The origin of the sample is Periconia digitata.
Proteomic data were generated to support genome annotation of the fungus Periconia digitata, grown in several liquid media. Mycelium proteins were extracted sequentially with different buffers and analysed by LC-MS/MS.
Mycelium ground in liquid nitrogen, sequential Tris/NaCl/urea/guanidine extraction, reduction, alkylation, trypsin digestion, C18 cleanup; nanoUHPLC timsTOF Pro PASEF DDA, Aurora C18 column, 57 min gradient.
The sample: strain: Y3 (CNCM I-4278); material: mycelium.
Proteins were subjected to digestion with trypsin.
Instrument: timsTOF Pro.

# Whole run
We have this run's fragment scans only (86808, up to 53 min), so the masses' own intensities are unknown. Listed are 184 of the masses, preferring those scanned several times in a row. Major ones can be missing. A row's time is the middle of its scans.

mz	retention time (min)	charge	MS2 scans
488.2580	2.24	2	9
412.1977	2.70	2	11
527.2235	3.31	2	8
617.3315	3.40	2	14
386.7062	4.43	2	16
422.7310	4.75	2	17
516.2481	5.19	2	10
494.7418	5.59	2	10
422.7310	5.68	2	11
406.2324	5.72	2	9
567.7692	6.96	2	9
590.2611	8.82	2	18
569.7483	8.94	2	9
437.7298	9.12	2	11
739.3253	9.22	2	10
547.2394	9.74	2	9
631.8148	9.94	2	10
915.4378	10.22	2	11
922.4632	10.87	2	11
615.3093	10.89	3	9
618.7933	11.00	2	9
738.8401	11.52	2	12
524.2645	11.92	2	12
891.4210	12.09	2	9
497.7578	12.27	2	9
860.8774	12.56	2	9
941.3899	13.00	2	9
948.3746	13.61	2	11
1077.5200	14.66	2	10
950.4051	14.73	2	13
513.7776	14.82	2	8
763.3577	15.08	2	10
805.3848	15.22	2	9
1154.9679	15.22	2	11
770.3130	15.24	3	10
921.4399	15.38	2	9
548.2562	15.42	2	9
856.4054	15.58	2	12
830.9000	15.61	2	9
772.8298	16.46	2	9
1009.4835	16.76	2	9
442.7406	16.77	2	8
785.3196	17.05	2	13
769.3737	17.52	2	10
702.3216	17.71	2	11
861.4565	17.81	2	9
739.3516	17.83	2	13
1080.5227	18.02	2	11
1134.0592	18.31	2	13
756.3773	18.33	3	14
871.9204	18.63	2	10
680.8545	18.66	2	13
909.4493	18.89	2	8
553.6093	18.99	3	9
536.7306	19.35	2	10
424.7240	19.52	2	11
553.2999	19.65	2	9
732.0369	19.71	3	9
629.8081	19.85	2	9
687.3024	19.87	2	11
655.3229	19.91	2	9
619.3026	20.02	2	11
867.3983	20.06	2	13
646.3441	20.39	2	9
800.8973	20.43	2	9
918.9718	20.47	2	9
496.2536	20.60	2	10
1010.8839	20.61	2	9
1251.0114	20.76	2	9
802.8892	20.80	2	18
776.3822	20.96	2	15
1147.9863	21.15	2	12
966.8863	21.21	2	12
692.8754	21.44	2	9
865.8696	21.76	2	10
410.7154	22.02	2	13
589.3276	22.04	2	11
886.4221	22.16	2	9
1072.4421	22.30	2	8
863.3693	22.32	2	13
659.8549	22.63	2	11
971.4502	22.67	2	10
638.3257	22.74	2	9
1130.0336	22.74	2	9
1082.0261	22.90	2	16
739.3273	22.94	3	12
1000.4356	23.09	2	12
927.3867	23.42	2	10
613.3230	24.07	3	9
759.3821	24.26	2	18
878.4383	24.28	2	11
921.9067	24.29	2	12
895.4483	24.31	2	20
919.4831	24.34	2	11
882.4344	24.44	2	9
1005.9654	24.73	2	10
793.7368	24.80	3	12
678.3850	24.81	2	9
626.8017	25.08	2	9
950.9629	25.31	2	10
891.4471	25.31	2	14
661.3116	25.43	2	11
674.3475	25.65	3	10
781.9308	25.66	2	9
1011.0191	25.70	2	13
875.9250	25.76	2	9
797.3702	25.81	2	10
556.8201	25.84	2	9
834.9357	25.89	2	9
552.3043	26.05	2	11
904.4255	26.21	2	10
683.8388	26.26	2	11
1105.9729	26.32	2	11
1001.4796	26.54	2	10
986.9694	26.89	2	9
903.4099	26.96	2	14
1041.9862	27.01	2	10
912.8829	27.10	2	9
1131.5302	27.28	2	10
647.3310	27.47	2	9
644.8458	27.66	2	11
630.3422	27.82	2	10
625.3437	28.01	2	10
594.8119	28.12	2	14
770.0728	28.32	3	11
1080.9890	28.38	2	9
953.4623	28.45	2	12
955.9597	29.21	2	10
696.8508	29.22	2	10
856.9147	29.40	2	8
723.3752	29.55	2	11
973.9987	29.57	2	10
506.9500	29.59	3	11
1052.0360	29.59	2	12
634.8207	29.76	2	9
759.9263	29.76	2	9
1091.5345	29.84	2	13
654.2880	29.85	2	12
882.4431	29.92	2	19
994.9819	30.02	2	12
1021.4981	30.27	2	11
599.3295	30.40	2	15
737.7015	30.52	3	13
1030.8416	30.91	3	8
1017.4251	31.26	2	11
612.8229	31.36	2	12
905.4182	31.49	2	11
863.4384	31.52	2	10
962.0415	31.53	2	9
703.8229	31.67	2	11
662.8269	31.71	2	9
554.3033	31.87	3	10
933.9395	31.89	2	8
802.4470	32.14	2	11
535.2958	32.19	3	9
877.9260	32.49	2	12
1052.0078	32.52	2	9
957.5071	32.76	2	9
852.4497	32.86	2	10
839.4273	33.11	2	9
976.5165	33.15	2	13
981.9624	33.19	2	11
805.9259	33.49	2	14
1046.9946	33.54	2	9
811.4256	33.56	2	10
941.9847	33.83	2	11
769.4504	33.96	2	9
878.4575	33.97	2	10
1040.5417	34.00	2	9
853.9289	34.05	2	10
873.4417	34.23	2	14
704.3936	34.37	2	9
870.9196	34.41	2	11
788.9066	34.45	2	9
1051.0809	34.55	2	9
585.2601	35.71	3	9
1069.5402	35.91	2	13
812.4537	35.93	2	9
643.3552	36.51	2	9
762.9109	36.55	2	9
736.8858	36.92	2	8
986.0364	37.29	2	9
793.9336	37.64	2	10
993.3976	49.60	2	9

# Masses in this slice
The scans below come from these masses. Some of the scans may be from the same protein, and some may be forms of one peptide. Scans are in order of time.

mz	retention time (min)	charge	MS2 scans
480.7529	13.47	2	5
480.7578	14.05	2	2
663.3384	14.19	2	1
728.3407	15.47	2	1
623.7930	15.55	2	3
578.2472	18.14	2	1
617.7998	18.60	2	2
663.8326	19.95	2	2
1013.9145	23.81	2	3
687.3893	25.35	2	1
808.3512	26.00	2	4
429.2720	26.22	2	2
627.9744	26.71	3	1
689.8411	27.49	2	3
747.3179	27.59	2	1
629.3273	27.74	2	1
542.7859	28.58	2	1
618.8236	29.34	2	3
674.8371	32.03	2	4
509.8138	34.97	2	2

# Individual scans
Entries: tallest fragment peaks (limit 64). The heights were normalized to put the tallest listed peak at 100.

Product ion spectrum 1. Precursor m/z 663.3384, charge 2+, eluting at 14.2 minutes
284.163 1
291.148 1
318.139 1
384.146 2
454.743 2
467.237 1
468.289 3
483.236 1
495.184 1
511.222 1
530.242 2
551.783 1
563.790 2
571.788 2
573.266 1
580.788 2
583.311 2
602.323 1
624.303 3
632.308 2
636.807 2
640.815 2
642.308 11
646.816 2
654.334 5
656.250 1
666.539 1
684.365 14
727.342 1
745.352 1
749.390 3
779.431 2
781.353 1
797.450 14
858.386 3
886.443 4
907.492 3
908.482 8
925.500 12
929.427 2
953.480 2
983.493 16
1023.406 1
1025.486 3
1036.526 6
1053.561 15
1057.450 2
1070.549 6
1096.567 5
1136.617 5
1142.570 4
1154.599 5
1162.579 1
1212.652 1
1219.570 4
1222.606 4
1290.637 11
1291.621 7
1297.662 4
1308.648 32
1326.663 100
Match: NGTQQLTDALHK [99%]
Peak assignments: b4-NH3 (384.146), y8-NH3 2+ (454.743), y4 (468.289), b5-H2O (511.222), y5 (583.311), b6-H2O (624.303), b6 (642.308), precursor-H2O 2+ (654.334), y6 (684.365), y7-H2O (779.431), y7 (797.450), b8 (858.386), y8-H2O (907.492), y8-NH3 (908.482), y8 (925.500), b9 (929.427), b10-NH3 (1025.486), y9-NH3 (1036.526), y9 (1053.561), y10-H2O (1136.617), y10 (1154.599)

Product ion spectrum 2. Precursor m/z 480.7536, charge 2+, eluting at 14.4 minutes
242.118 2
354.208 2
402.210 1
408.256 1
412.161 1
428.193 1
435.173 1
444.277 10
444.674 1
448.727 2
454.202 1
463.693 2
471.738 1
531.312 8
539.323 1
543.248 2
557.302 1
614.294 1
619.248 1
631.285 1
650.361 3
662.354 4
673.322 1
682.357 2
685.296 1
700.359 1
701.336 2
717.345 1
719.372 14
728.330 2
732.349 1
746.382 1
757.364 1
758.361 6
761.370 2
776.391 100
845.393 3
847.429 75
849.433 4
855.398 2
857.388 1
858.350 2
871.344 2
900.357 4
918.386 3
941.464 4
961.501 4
Match: IAGGMSPISK [99%]
Peak assignments: y4 (444.277), y5 (531.312), b7 (614.294), y6 (662.354), y7 (719.372), y8 (776.391), y9 (847.429)

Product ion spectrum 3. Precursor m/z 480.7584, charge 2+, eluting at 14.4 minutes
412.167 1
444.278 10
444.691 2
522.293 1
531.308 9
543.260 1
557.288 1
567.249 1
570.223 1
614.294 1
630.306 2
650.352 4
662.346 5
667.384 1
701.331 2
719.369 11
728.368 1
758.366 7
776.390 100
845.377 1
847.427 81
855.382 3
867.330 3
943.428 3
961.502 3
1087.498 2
The same precursor as scan 2 and at about the same time. The peaks in common include that scan's b7, y4, y5, y6, y7, y8 and y9.
Match: IAGGMSPISK [99%]
Peak assignments: y4 (444.278), y5 (531.308), b7 (614.294), y6 (662.346), y7 (719.369), y8 (776.390), y9 (847.427)

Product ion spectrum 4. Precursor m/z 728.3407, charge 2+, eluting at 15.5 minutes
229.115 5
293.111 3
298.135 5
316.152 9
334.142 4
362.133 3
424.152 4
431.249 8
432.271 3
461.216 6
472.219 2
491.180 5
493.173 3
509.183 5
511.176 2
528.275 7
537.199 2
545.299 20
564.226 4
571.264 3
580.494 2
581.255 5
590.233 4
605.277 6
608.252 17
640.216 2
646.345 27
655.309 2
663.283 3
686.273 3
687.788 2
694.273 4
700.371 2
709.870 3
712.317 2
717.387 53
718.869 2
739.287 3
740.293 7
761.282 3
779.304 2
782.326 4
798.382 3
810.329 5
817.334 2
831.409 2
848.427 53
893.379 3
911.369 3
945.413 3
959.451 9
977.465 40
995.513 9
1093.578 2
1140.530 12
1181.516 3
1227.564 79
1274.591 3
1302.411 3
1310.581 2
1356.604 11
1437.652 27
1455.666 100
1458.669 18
Match: VESYEMATNGVQK [99%]
Peak assignments: b2 (229.115), int(YE) (293.111), b3-H2O (298.135), b3 (316.152), int(YEM) (424.152), int(ESYE) (509.183), y5-NH3 (528.275), y5 (545.299), b5-H2O (590.233), y11-H2O 2+ (605.277), b5 (608.252), y6 (646.345), y7-NH3 (700.371), y7 (717.387), b6 (739.287), b7 (810.329), y8-NH3 (831.409), y8 (848.427), b8-H2O (893.379), b8 (911.369), y9-H2O (959.451), y9 (977.465), y10 (1140.530), b11 (1181.516), y11 (1227.564), y12 (1356.604), precursor (1455.666)

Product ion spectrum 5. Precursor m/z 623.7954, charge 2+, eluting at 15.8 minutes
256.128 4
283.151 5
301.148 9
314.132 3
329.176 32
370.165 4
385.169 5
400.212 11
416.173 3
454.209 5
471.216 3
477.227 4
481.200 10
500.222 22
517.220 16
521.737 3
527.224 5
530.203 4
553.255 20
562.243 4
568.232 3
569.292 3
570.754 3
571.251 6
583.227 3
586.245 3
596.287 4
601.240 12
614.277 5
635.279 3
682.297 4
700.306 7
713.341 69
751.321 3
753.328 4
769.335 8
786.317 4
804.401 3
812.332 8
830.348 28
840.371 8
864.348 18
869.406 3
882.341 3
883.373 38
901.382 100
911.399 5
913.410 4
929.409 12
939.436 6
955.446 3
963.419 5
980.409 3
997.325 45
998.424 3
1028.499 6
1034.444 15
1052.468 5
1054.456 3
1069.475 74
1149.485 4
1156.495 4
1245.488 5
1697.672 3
Match: no reliable match

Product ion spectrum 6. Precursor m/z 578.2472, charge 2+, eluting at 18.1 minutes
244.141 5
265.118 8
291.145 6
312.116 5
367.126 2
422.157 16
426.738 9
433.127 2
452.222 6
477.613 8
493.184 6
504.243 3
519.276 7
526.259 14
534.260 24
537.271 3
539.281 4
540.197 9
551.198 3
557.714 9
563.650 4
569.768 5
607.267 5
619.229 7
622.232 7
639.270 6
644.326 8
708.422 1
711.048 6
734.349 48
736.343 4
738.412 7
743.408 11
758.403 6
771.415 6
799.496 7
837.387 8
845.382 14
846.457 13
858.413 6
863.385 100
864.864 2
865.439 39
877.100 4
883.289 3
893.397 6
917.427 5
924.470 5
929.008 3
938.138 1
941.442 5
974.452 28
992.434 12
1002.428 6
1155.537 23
Match: YEEAELMDR [99%]
Peak assignments: a2 (265.118), b3 (422.157), b4 (493.184), y4 (534.260), b5 (622.232), y6 (734.349), y7-H2O (845.382), y7 (863.385), y8 (992.434)

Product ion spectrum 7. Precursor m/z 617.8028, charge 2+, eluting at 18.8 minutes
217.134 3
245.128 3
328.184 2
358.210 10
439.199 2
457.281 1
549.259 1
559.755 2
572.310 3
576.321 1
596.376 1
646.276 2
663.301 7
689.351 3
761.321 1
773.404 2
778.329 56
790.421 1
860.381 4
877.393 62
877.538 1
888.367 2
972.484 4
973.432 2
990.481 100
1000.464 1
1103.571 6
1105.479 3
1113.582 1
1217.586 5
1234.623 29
Match: MIIVDSADNTR [99%]
Peak assignments: a2 (217.134), b2 (245.128), int(IVD) (328.184), b3 (358.210), y8 2+ (439.199), b4 (457.281), b5 (572.310), y6-NH3 (646.276), y6 (663.301), y7 (778.329), y8-NH3 (860.381), y8 (877.393), y9-H2O (972.484), y9 (990.481), y10 (1103.571)

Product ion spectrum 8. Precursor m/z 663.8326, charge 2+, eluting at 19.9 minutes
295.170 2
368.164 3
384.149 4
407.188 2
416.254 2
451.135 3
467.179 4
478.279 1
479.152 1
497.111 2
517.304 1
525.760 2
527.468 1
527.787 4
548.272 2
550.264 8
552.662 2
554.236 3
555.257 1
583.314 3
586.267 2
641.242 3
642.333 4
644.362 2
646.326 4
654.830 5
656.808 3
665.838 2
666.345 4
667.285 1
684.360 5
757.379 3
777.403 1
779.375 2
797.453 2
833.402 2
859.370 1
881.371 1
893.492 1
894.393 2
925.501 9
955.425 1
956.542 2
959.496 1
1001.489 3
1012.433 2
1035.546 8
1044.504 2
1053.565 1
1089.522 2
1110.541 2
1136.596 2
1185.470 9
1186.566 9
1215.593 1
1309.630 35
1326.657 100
Relative to scan 1, this peptide measures about 0.99 Da heavier. Shared peaks include that scan's y5, y6, y8 and y9. Moved by the same mass: scan 1's b8 to 859.370.
Match: N(deam)GTQQLTDALHK [85%]; alternatively something else [15%]
Peak assignments: b4-H2O (384.149), y5 (583.314), precursor-H2O 2+ (654.830), y6-H2O (666.345), y6 (684.360), b8 (859.370), y8 (925.501), y9-H2O (1035.546), y9 (1053.565), y10-H2O (1136.596), precursor (1326.657)

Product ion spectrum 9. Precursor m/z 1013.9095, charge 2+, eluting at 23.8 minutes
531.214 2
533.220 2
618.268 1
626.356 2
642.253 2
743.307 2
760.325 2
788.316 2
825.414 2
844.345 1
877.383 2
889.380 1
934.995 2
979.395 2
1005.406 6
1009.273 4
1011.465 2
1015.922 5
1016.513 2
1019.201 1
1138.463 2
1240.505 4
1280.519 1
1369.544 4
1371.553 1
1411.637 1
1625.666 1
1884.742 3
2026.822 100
Match: AAMQEQETDFEDDDNLR [90%]
Peak assignments: b5 (531.214), b6-NH3 (642.253), a7 (760.325), b7 (788.316), b8 (889.380), precursor-NH3 2+ (1005.406), y9 (1138.463), b11 (1280.519), y13 (1625.666), y15 (1884.742), precursor (2026.822)

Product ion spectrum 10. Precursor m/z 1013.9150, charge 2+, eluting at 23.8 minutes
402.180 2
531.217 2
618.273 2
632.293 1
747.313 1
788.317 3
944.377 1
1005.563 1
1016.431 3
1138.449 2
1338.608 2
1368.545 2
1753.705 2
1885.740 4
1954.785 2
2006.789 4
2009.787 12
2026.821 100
The same precursor as scan 9 and at about the same time. Recurring here: scan 9's b5, b7 and y9.
Match: AAMQEQETDFEDDDNLR [90%]
Peak assignments: b4 (402.180), b5 (531.217), y5 (632.293), y6 (747.313), b7 (788.317), y9 (1138.449), y11 (1368.545), y14 (1753.705), precursor (2026.821)

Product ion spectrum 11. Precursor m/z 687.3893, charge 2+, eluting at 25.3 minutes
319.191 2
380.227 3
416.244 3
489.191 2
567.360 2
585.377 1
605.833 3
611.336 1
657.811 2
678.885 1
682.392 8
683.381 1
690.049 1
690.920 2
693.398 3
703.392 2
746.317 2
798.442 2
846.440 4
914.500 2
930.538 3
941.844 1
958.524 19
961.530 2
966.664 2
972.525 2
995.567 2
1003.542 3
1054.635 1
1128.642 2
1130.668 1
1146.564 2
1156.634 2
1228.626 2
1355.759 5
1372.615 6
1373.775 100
Match: TLRPVDYLPTAK [85%]; alternatively something else [15%]
Peak assignments: y4 (416.244), b5 (567.360), b11-NH3 2+ (605.833), precursor-NH3 2+ (678.885), b6 (682.392), a8 (930.538), b8 (958.524), y9 (1003.542), a10 (1128.642), b10 (1156.634), precursor (1373.775)

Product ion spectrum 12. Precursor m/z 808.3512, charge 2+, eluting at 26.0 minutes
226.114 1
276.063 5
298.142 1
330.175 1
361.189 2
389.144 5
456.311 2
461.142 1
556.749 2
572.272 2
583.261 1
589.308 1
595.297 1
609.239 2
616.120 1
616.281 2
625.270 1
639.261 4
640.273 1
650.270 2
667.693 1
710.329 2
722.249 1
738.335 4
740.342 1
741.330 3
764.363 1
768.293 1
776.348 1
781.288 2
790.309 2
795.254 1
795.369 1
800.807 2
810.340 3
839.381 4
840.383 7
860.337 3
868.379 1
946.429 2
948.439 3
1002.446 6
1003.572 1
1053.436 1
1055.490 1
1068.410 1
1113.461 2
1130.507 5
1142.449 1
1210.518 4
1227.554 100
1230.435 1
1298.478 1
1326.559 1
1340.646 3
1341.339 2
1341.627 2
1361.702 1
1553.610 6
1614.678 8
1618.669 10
Match: DC(cam)IPQYTVGYEDR [99%]
Peak assignments: b2 (276.063), b3 (389.144), y9-H2O 2+ (556.749), y5 (639.261), y6 (738.335), y7 (839.381), y8 (1002.446), y9 (1130.507), y10-NH3 (1210.518), y10 (1227.554), b11 (1326.559), y11 (1340.646)

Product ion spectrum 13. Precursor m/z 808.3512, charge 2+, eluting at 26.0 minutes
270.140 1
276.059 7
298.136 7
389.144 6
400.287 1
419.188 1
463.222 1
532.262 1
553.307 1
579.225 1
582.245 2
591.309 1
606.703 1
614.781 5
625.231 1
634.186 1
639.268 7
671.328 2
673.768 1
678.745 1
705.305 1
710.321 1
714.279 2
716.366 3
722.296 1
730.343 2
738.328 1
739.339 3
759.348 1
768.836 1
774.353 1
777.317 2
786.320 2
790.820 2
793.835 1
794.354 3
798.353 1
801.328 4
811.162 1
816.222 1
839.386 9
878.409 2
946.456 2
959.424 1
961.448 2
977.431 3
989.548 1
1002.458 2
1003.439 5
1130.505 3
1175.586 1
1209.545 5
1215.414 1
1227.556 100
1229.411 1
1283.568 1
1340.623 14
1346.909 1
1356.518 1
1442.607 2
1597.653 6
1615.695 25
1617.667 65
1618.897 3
The same precursor as scan 12 and at about the same time. Recurring here: that scan's b3, y5, y6, y7, y8, y9, y10 and y11.
Match: DC(cam)IPQYTVGYEDR [99%]
Peak assignments: b2 (276.059), b3 (389.144), y3 (419.188), y4 (582.245), y5 (639.268), y6 (738.328), b6 (777.317), y7 (839.386), b8-H2O (959.424), b8 (977.431), y8 (1002.458), y9 (1130.505), y10-H2O (1209.545), y10 (1227.556), y11 (1340.623), precursor (1615.695)

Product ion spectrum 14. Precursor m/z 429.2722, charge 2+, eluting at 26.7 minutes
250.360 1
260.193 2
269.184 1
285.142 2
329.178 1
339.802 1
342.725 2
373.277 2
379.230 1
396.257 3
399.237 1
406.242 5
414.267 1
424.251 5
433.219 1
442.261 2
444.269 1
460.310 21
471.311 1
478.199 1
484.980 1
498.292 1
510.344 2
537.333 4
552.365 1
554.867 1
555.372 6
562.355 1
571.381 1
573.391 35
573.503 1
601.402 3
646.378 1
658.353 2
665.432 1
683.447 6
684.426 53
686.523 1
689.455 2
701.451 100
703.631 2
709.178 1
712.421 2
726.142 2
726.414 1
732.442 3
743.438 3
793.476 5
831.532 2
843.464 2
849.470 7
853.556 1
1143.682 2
Match: GVQLSILK [95%]
Peak assignments: y2 (260.193), int(QLS) (329.178), y3 (373.277), int(QLSI) (442.261), y4 (460.310), y5-H2O (555.372), y5 (573.391), y6-H2O (683.447), y6-NH3 (684.426), y6 (701.451)

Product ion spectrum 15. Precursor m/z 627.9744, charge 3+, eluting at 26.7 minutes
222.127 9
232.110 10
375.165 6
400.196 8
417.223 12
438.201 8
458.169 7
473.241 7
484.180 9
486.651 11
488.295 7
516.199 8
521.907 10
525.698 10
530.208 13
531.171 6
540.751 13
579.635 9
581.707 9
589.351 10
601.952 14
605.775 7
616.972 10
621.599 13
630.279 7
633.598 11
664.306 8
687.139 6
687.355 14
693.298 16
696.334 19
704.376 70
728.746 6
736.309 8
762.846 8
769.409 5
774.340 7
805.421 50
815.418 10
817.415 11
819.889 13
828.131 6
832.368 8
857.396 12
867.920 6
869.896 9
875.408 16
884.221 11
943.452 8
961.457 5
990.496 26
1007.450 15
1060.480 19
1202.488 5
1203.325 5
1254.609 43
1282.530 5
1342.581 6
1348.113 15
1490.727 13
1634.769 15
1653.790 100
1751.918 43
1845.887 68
Match: EVYVHYTNATDTDLLK [99%]
Peak assignments: int(YVH) (400.196), b4-H2O (473.241), y4 (488.295), y5 (589.351), y6-NH3 (687.355), y12 2+ (696.334), y6 (704.376), y7 (805.421), y15-H2O 2+ (867.920), y9 (990.496), y11 (1254.609), y13 (1490.727), y14 (1653.790)

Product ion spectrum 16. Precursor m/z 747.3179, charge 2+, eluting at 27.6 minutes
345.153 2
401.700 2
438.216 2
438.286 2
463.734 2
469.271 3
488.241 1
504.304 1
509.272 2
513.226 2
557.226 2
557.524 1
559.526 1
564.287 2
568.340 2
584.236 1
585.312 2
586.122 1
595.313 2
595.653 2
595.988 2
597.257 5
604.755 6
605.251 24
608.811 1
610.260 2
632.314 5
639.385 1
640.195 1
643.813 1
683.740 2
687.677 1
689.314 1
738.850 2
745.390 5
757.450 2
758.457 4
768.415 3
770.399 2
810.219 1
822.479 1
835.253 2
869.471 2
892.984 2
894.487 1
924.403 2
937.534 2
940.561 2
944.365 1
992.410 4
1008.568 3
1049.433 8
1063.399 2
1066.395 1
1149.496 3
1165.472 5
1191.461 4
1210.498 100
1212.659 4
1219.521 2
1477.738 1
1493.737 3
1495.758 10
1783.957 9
Match: not identified

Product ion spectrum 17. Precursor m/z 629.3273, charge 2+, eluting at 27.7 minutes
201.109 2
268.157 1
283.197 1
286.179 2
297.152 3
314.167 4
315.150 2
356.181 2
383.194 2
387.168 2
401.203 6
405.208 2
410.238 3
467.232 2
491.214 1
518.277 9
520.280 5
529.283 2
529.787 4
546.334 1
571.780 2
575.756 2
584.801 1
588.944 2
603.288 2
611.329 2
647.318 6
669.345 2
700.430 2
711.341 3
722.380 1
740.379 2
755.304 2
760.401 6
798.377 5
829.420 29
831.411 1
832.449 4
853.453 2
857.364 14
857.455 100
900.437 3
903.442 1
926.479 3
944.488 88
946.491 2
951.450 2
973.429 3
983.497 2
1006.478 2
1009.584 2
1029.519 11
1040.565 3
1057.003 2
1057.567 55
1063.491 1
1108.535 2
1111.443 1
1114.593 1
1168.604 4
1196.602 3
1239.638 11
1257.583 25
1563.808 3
Match: AEISPLELEEK [99%]
Peak assignments: a3 (286.179), b3 (314.167), b4-H2O (383.194), b4 (401.203), y4 (518.277), y9-H2O 2+ (520.280), y9 2+ (529.283), y10-H2O 2+ (584.801), b6 (611.329), y5 (647.318), b7-H2O (722.380), b7 (740.379), y6 (760.401), b8 (853.453), y7 (857.455), y8-H2O (926.479), y8 (944.488), y9 (1057.567), y10-H2O (1168.604)

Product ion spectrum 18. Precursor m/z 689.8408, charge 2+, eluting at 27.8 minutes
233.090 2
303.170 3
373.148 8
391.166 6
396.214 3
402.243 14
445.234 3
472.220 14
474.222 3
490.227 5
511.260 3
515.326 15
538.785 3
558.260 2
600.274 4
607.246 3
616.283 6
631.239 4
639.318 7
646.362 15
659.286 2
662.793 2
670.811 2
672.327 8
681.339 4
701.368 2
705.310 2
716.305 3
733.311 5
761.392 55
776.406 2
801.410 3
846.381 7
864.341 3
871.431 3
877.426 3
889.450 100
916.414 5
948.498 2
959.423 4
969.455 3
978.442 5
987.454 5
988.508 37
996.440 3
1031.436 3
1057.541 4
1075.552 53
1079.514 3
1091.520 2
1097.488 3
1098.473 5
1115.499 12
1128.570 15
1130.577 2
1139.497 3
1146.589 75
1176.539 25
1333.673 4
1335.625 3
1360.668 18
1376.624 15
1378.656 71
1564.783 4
Match: TMASVQDMIVQR [99%]
Peak assignments: b2 (233.090), y2 (303.170), b4-H2O (373.148), b4 (391.166), y3 (402.243), y7 2+ (445.234), b5-H2O (472.220), b5 (490.227), y4 (515.326), b6-H2O (600.274), y11 2+ (639.318), y5 (646.362), precursor-NH3 2+ (681.339), b7 (733.311), y6 (761.392), b8 (864.341), y7-H2O (871.431), y7 (889.450), b9-H2O (959.423), y8 (988.508), y9-H2O (1057.541), y9 (1075.552), y10-H2O (1128.570), y10 (1146.589)

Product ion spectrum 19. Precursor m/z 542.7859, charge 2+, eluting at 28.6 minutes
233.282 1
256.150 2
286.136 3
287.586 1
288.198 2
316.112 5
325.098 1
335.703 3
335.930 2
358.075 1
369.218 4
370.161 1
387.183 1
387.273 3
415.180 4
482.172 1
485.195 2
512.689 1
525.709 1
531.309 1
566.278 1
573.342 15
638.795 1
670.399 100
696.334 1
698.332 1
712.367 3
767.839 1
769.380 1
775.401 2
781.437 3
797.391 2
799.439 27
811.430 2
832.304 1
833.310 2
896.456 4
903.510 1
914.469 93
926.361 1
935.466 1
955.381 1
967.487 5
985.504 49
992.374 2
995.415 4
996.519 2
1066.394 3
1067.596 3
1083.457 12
Match: VADEPWVLR [99%]
Peak assignments: b3 (286.136), y2 (288.198), int(ADE) (316.112), y5 2+ (335.703), a4 (387.183), y3 (387.273), b4 (415.180), y4 (573.342), y5 (670.399), y6-H2O (781.437), y6 (799.439), y7-H2O (896.456), y7 (914.469), y8-H2O (967.487), y8 (985.504)

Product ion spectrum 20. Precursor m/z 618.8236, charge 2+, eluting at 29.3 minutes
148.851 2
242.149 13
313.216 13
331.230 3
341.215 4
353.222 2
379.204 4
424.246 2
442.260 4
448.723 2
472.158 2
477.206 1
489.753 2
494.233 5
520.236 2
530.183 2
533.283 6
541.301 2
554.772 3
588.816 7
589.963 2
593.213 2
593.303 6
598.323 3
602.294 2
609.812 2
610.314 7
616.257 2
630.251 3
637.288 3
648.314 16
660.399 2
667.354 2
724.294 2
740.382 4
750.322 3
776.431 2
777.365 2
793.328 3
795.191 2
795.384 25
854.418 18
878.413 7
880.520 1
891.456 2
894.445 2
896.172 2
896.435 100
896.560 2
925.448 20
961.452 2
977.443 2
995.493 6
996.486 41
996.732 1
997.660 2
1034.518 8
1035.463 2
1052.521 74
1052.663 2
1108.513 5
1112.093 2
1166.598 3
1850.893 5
Match: ALGVTFDSDAIK [99%]
Peak assignments: b3 (242.149), y3 (331.230), b4 (341.215), b5-H2O (424.246), b5 (442.260), y8 2+ (448.723), y5 (533.283), precursor-H2O 2+ (609.812), precursor-NH3 2+ (610.314), y6 (648.314), y7-H2O (777.365), y7 (795.384), y8-H2O (878.413), y8 (896.435), b10 (977.443), y9 (995.493), y10-H2O (1034.518), y10 (1052.521)
Likely also present: IQAAGGFVDFGR, 2+, precursor 619.32. Ions: y3 (379.204), y4 (494.233), y5 (593.303), y9 (925.448), y10 (996.486)

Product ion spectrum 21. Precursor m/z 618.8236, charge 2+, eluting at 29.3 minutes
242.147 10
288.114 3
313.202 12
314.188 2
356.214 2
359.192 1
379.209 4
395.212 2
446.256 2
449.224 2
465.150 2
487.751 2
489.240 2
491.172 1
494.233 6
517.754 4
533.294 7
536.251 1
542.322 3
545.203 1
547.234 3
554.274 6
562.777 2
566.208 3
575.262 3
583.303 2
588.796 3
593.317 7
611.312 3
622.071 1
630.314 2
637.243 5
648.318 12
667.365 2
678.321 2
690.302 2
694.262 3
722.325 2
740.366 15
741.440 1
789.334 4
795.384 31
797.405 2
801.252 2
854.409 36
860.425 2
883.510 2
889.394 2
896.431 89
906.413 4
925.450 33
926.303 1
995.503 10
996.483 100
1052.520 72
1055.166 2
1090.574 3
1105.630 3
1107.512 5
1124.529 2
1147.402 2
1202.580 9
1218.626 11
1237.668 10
The same precursor as scan 20 and at about the same time. Shared peaks include scan 20's b3, y5, y6, y7, y8, y9 and y10.
Match: ALGVTFDSDAIK [99%]
Peak assignments: b3 (242.147), y4 (446.256), y9-H2O 2+ (489.240), y10-H2O 2+ (517.754), y5 (533.294), y11 2+ (583.303), y6-H2O (630.314), y6 (648.318), y7 (795.384), y8 (896.431), b9 (906.413), y9 (995.503), y10 (1052.520)
Likely also present: IQAAGGFVDFGR, 2+, precursor 619.32. Ions: y3 (379.209), y4 (494.233), y6 (740.366), y8 (854.409), y9 (925.450), y10 (996.483)

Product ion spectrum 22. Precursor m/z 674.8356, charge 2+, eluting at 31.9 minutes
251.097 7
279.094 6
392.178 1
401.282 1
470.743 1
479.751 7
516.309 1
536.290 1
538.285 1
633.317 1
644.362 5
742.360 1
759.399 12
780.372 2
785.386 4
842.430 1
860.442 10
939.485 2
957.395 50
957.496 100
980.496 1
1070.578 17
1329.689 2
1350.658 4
Match: DYLPTDQDILR [99%]
Peak assignments: a2 (251.097), b2 (279.094), b3 (392.178), y3 (401.282), y8-NH3 2+ (470.743), y4 (516.309), y5 (644.362), y6-NH3 (742.360), y6 (759.399), y7-H2O (842.430), y7 (860.442), y8-H2O (939.485), y8 (957.496), y9 (1070.578)

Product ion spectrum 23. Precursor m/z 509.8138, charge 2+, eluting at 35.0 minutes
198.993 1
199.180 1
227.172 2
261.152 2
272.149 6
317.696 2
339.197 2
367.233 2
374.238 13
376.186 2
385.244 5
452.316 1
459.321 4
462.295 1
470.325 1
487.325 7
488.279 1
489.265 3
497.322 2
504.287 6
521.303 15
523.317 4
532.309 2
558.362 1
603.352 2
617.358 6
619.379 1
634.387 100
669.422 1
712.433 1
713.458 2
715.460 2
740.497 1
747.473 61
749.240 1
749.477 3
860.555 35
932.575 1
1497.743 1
Match: SALILFLNK [99%]
Peak assignments: int(LI-CO) (199.180), int(LI) (227.172), y2 (261.152), y5 2+ (317.696), b4-H2O (367.233), y3 (374.238), b4 (385.244), int(LILF) (487.325), y4-NH3 (504.287), y4 (521.303), y5-NH3 (617.358), y5 (634.387), y6 (747.473), y7 (860.555)

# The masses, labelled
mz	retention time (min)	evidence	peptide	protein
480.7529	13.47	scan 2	IAGGMSPISK	Guanine nucleotide-binding protein alpha-2 subunit (A0A9W4UAD6)
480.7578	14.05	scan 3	IAGGMSPISK	Guanine nucleotide-binding protein alpha-2 subunit (A0A9W4UAD6)
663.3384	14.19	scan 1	NGTQQLTDALHK	Protoporphyrinogen oxidase (A0A9W4XKP9)
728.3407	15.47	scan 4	VESYEMATNGVQK	Protoporphyrinogen oxidase (A0A9W4XKP9)
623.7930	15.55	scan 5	unknown	-
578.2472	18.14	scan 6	YEEAELMDR	Kinesin light chain (A0A9W4XX34)
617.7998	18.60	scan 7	MIIVDSADNTR	Kinesin light chain (A0A9W4XX34)
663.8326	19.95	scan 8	N(deam)GTQQLTDALHK	Protoporphyrinogen oxidase (A0A9W4XKP9)
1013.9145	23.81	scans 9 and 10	AAMQEQETDFEDDDNLR	Guanine nucleotide-binding protein alpha-2 subunit (A0A9W4UAD6)
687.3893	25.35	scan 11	TLRPVDYLPTAK	Protoporphyrinogen oxidase (A0A9W4XKP9)
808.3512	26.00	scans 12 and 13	DC(cam)IPQYTVGYEDR	Protoporphyrinogen oxidase (A0A9W4XKP9)
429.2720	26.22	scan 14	GVQLSILK	Guanine nucleotide-binding protein alpha-2 subunit (A0A9W4UAD6)
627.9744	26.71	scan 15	EVYVHYTNATDTDLLK	Guanine nucleotide-binding protein alpha-2 subunit (A0A9W4UAD6)
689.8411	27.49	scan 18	TMASVQDMIVQR	Guanine nucleotide-binding protein alpha-2 subunit (A0A9W4UAD6)
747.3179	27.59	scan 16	unknown	-
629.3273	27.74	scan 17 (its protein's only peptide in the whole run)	AEISPLELEEK	polynucleotide adenylyltransferase (A0A9W4UTI5) (rests on one peptide)
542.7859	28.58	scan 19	VADEPWVLR	Protoporphyrinogen oxidase (A0A9W4XKP9)
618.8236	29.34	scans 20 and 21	ALGVTFDSDAIK	Protoporphyrinogen oxidase (A0A9W4XKP9)
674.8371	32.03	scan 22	DYLPTDQDILR	Guanine nucleotide-binding protein alpha-2 subunit (A0A9W4UAD6)
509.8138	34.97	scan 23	SALILFLNK	Guanine nucleotide-binding protein alpha-2 subunit (A0A9W4UAD6)

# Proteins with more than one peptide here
- Scans 1, 4, 8, 11, 12, 13, 19, 20 and 21: 6 peptides of Protoporphyrinogen oxidase (PDIGIT_LOCUS8592, A0A9W4XKP9). These scans cover residues 104-115, 295-306, 322-334, 400-411, 470-482 and 540-548 of its 550 residues.
- Scans 2, 3, 9, 10, 14, 15, 18, 22 and 23: 7 peptides of Guanine nucleotide-binding protein alpha-2 subunit (PDIGIT_LOCUS5433, A0A9W4UAD6). These scans cover residues 90-106, 139-146, 170-180, 266-274, 282-291, 324-339 and 341-352 of its 359 residues.
- Scans 6 and 7: 2 peptides of Kinesin light chain (PDIGIT_LOCUS10104, A0A9W4XX34). These scans cover residues 1-11 and 520-528 of its 728 residues.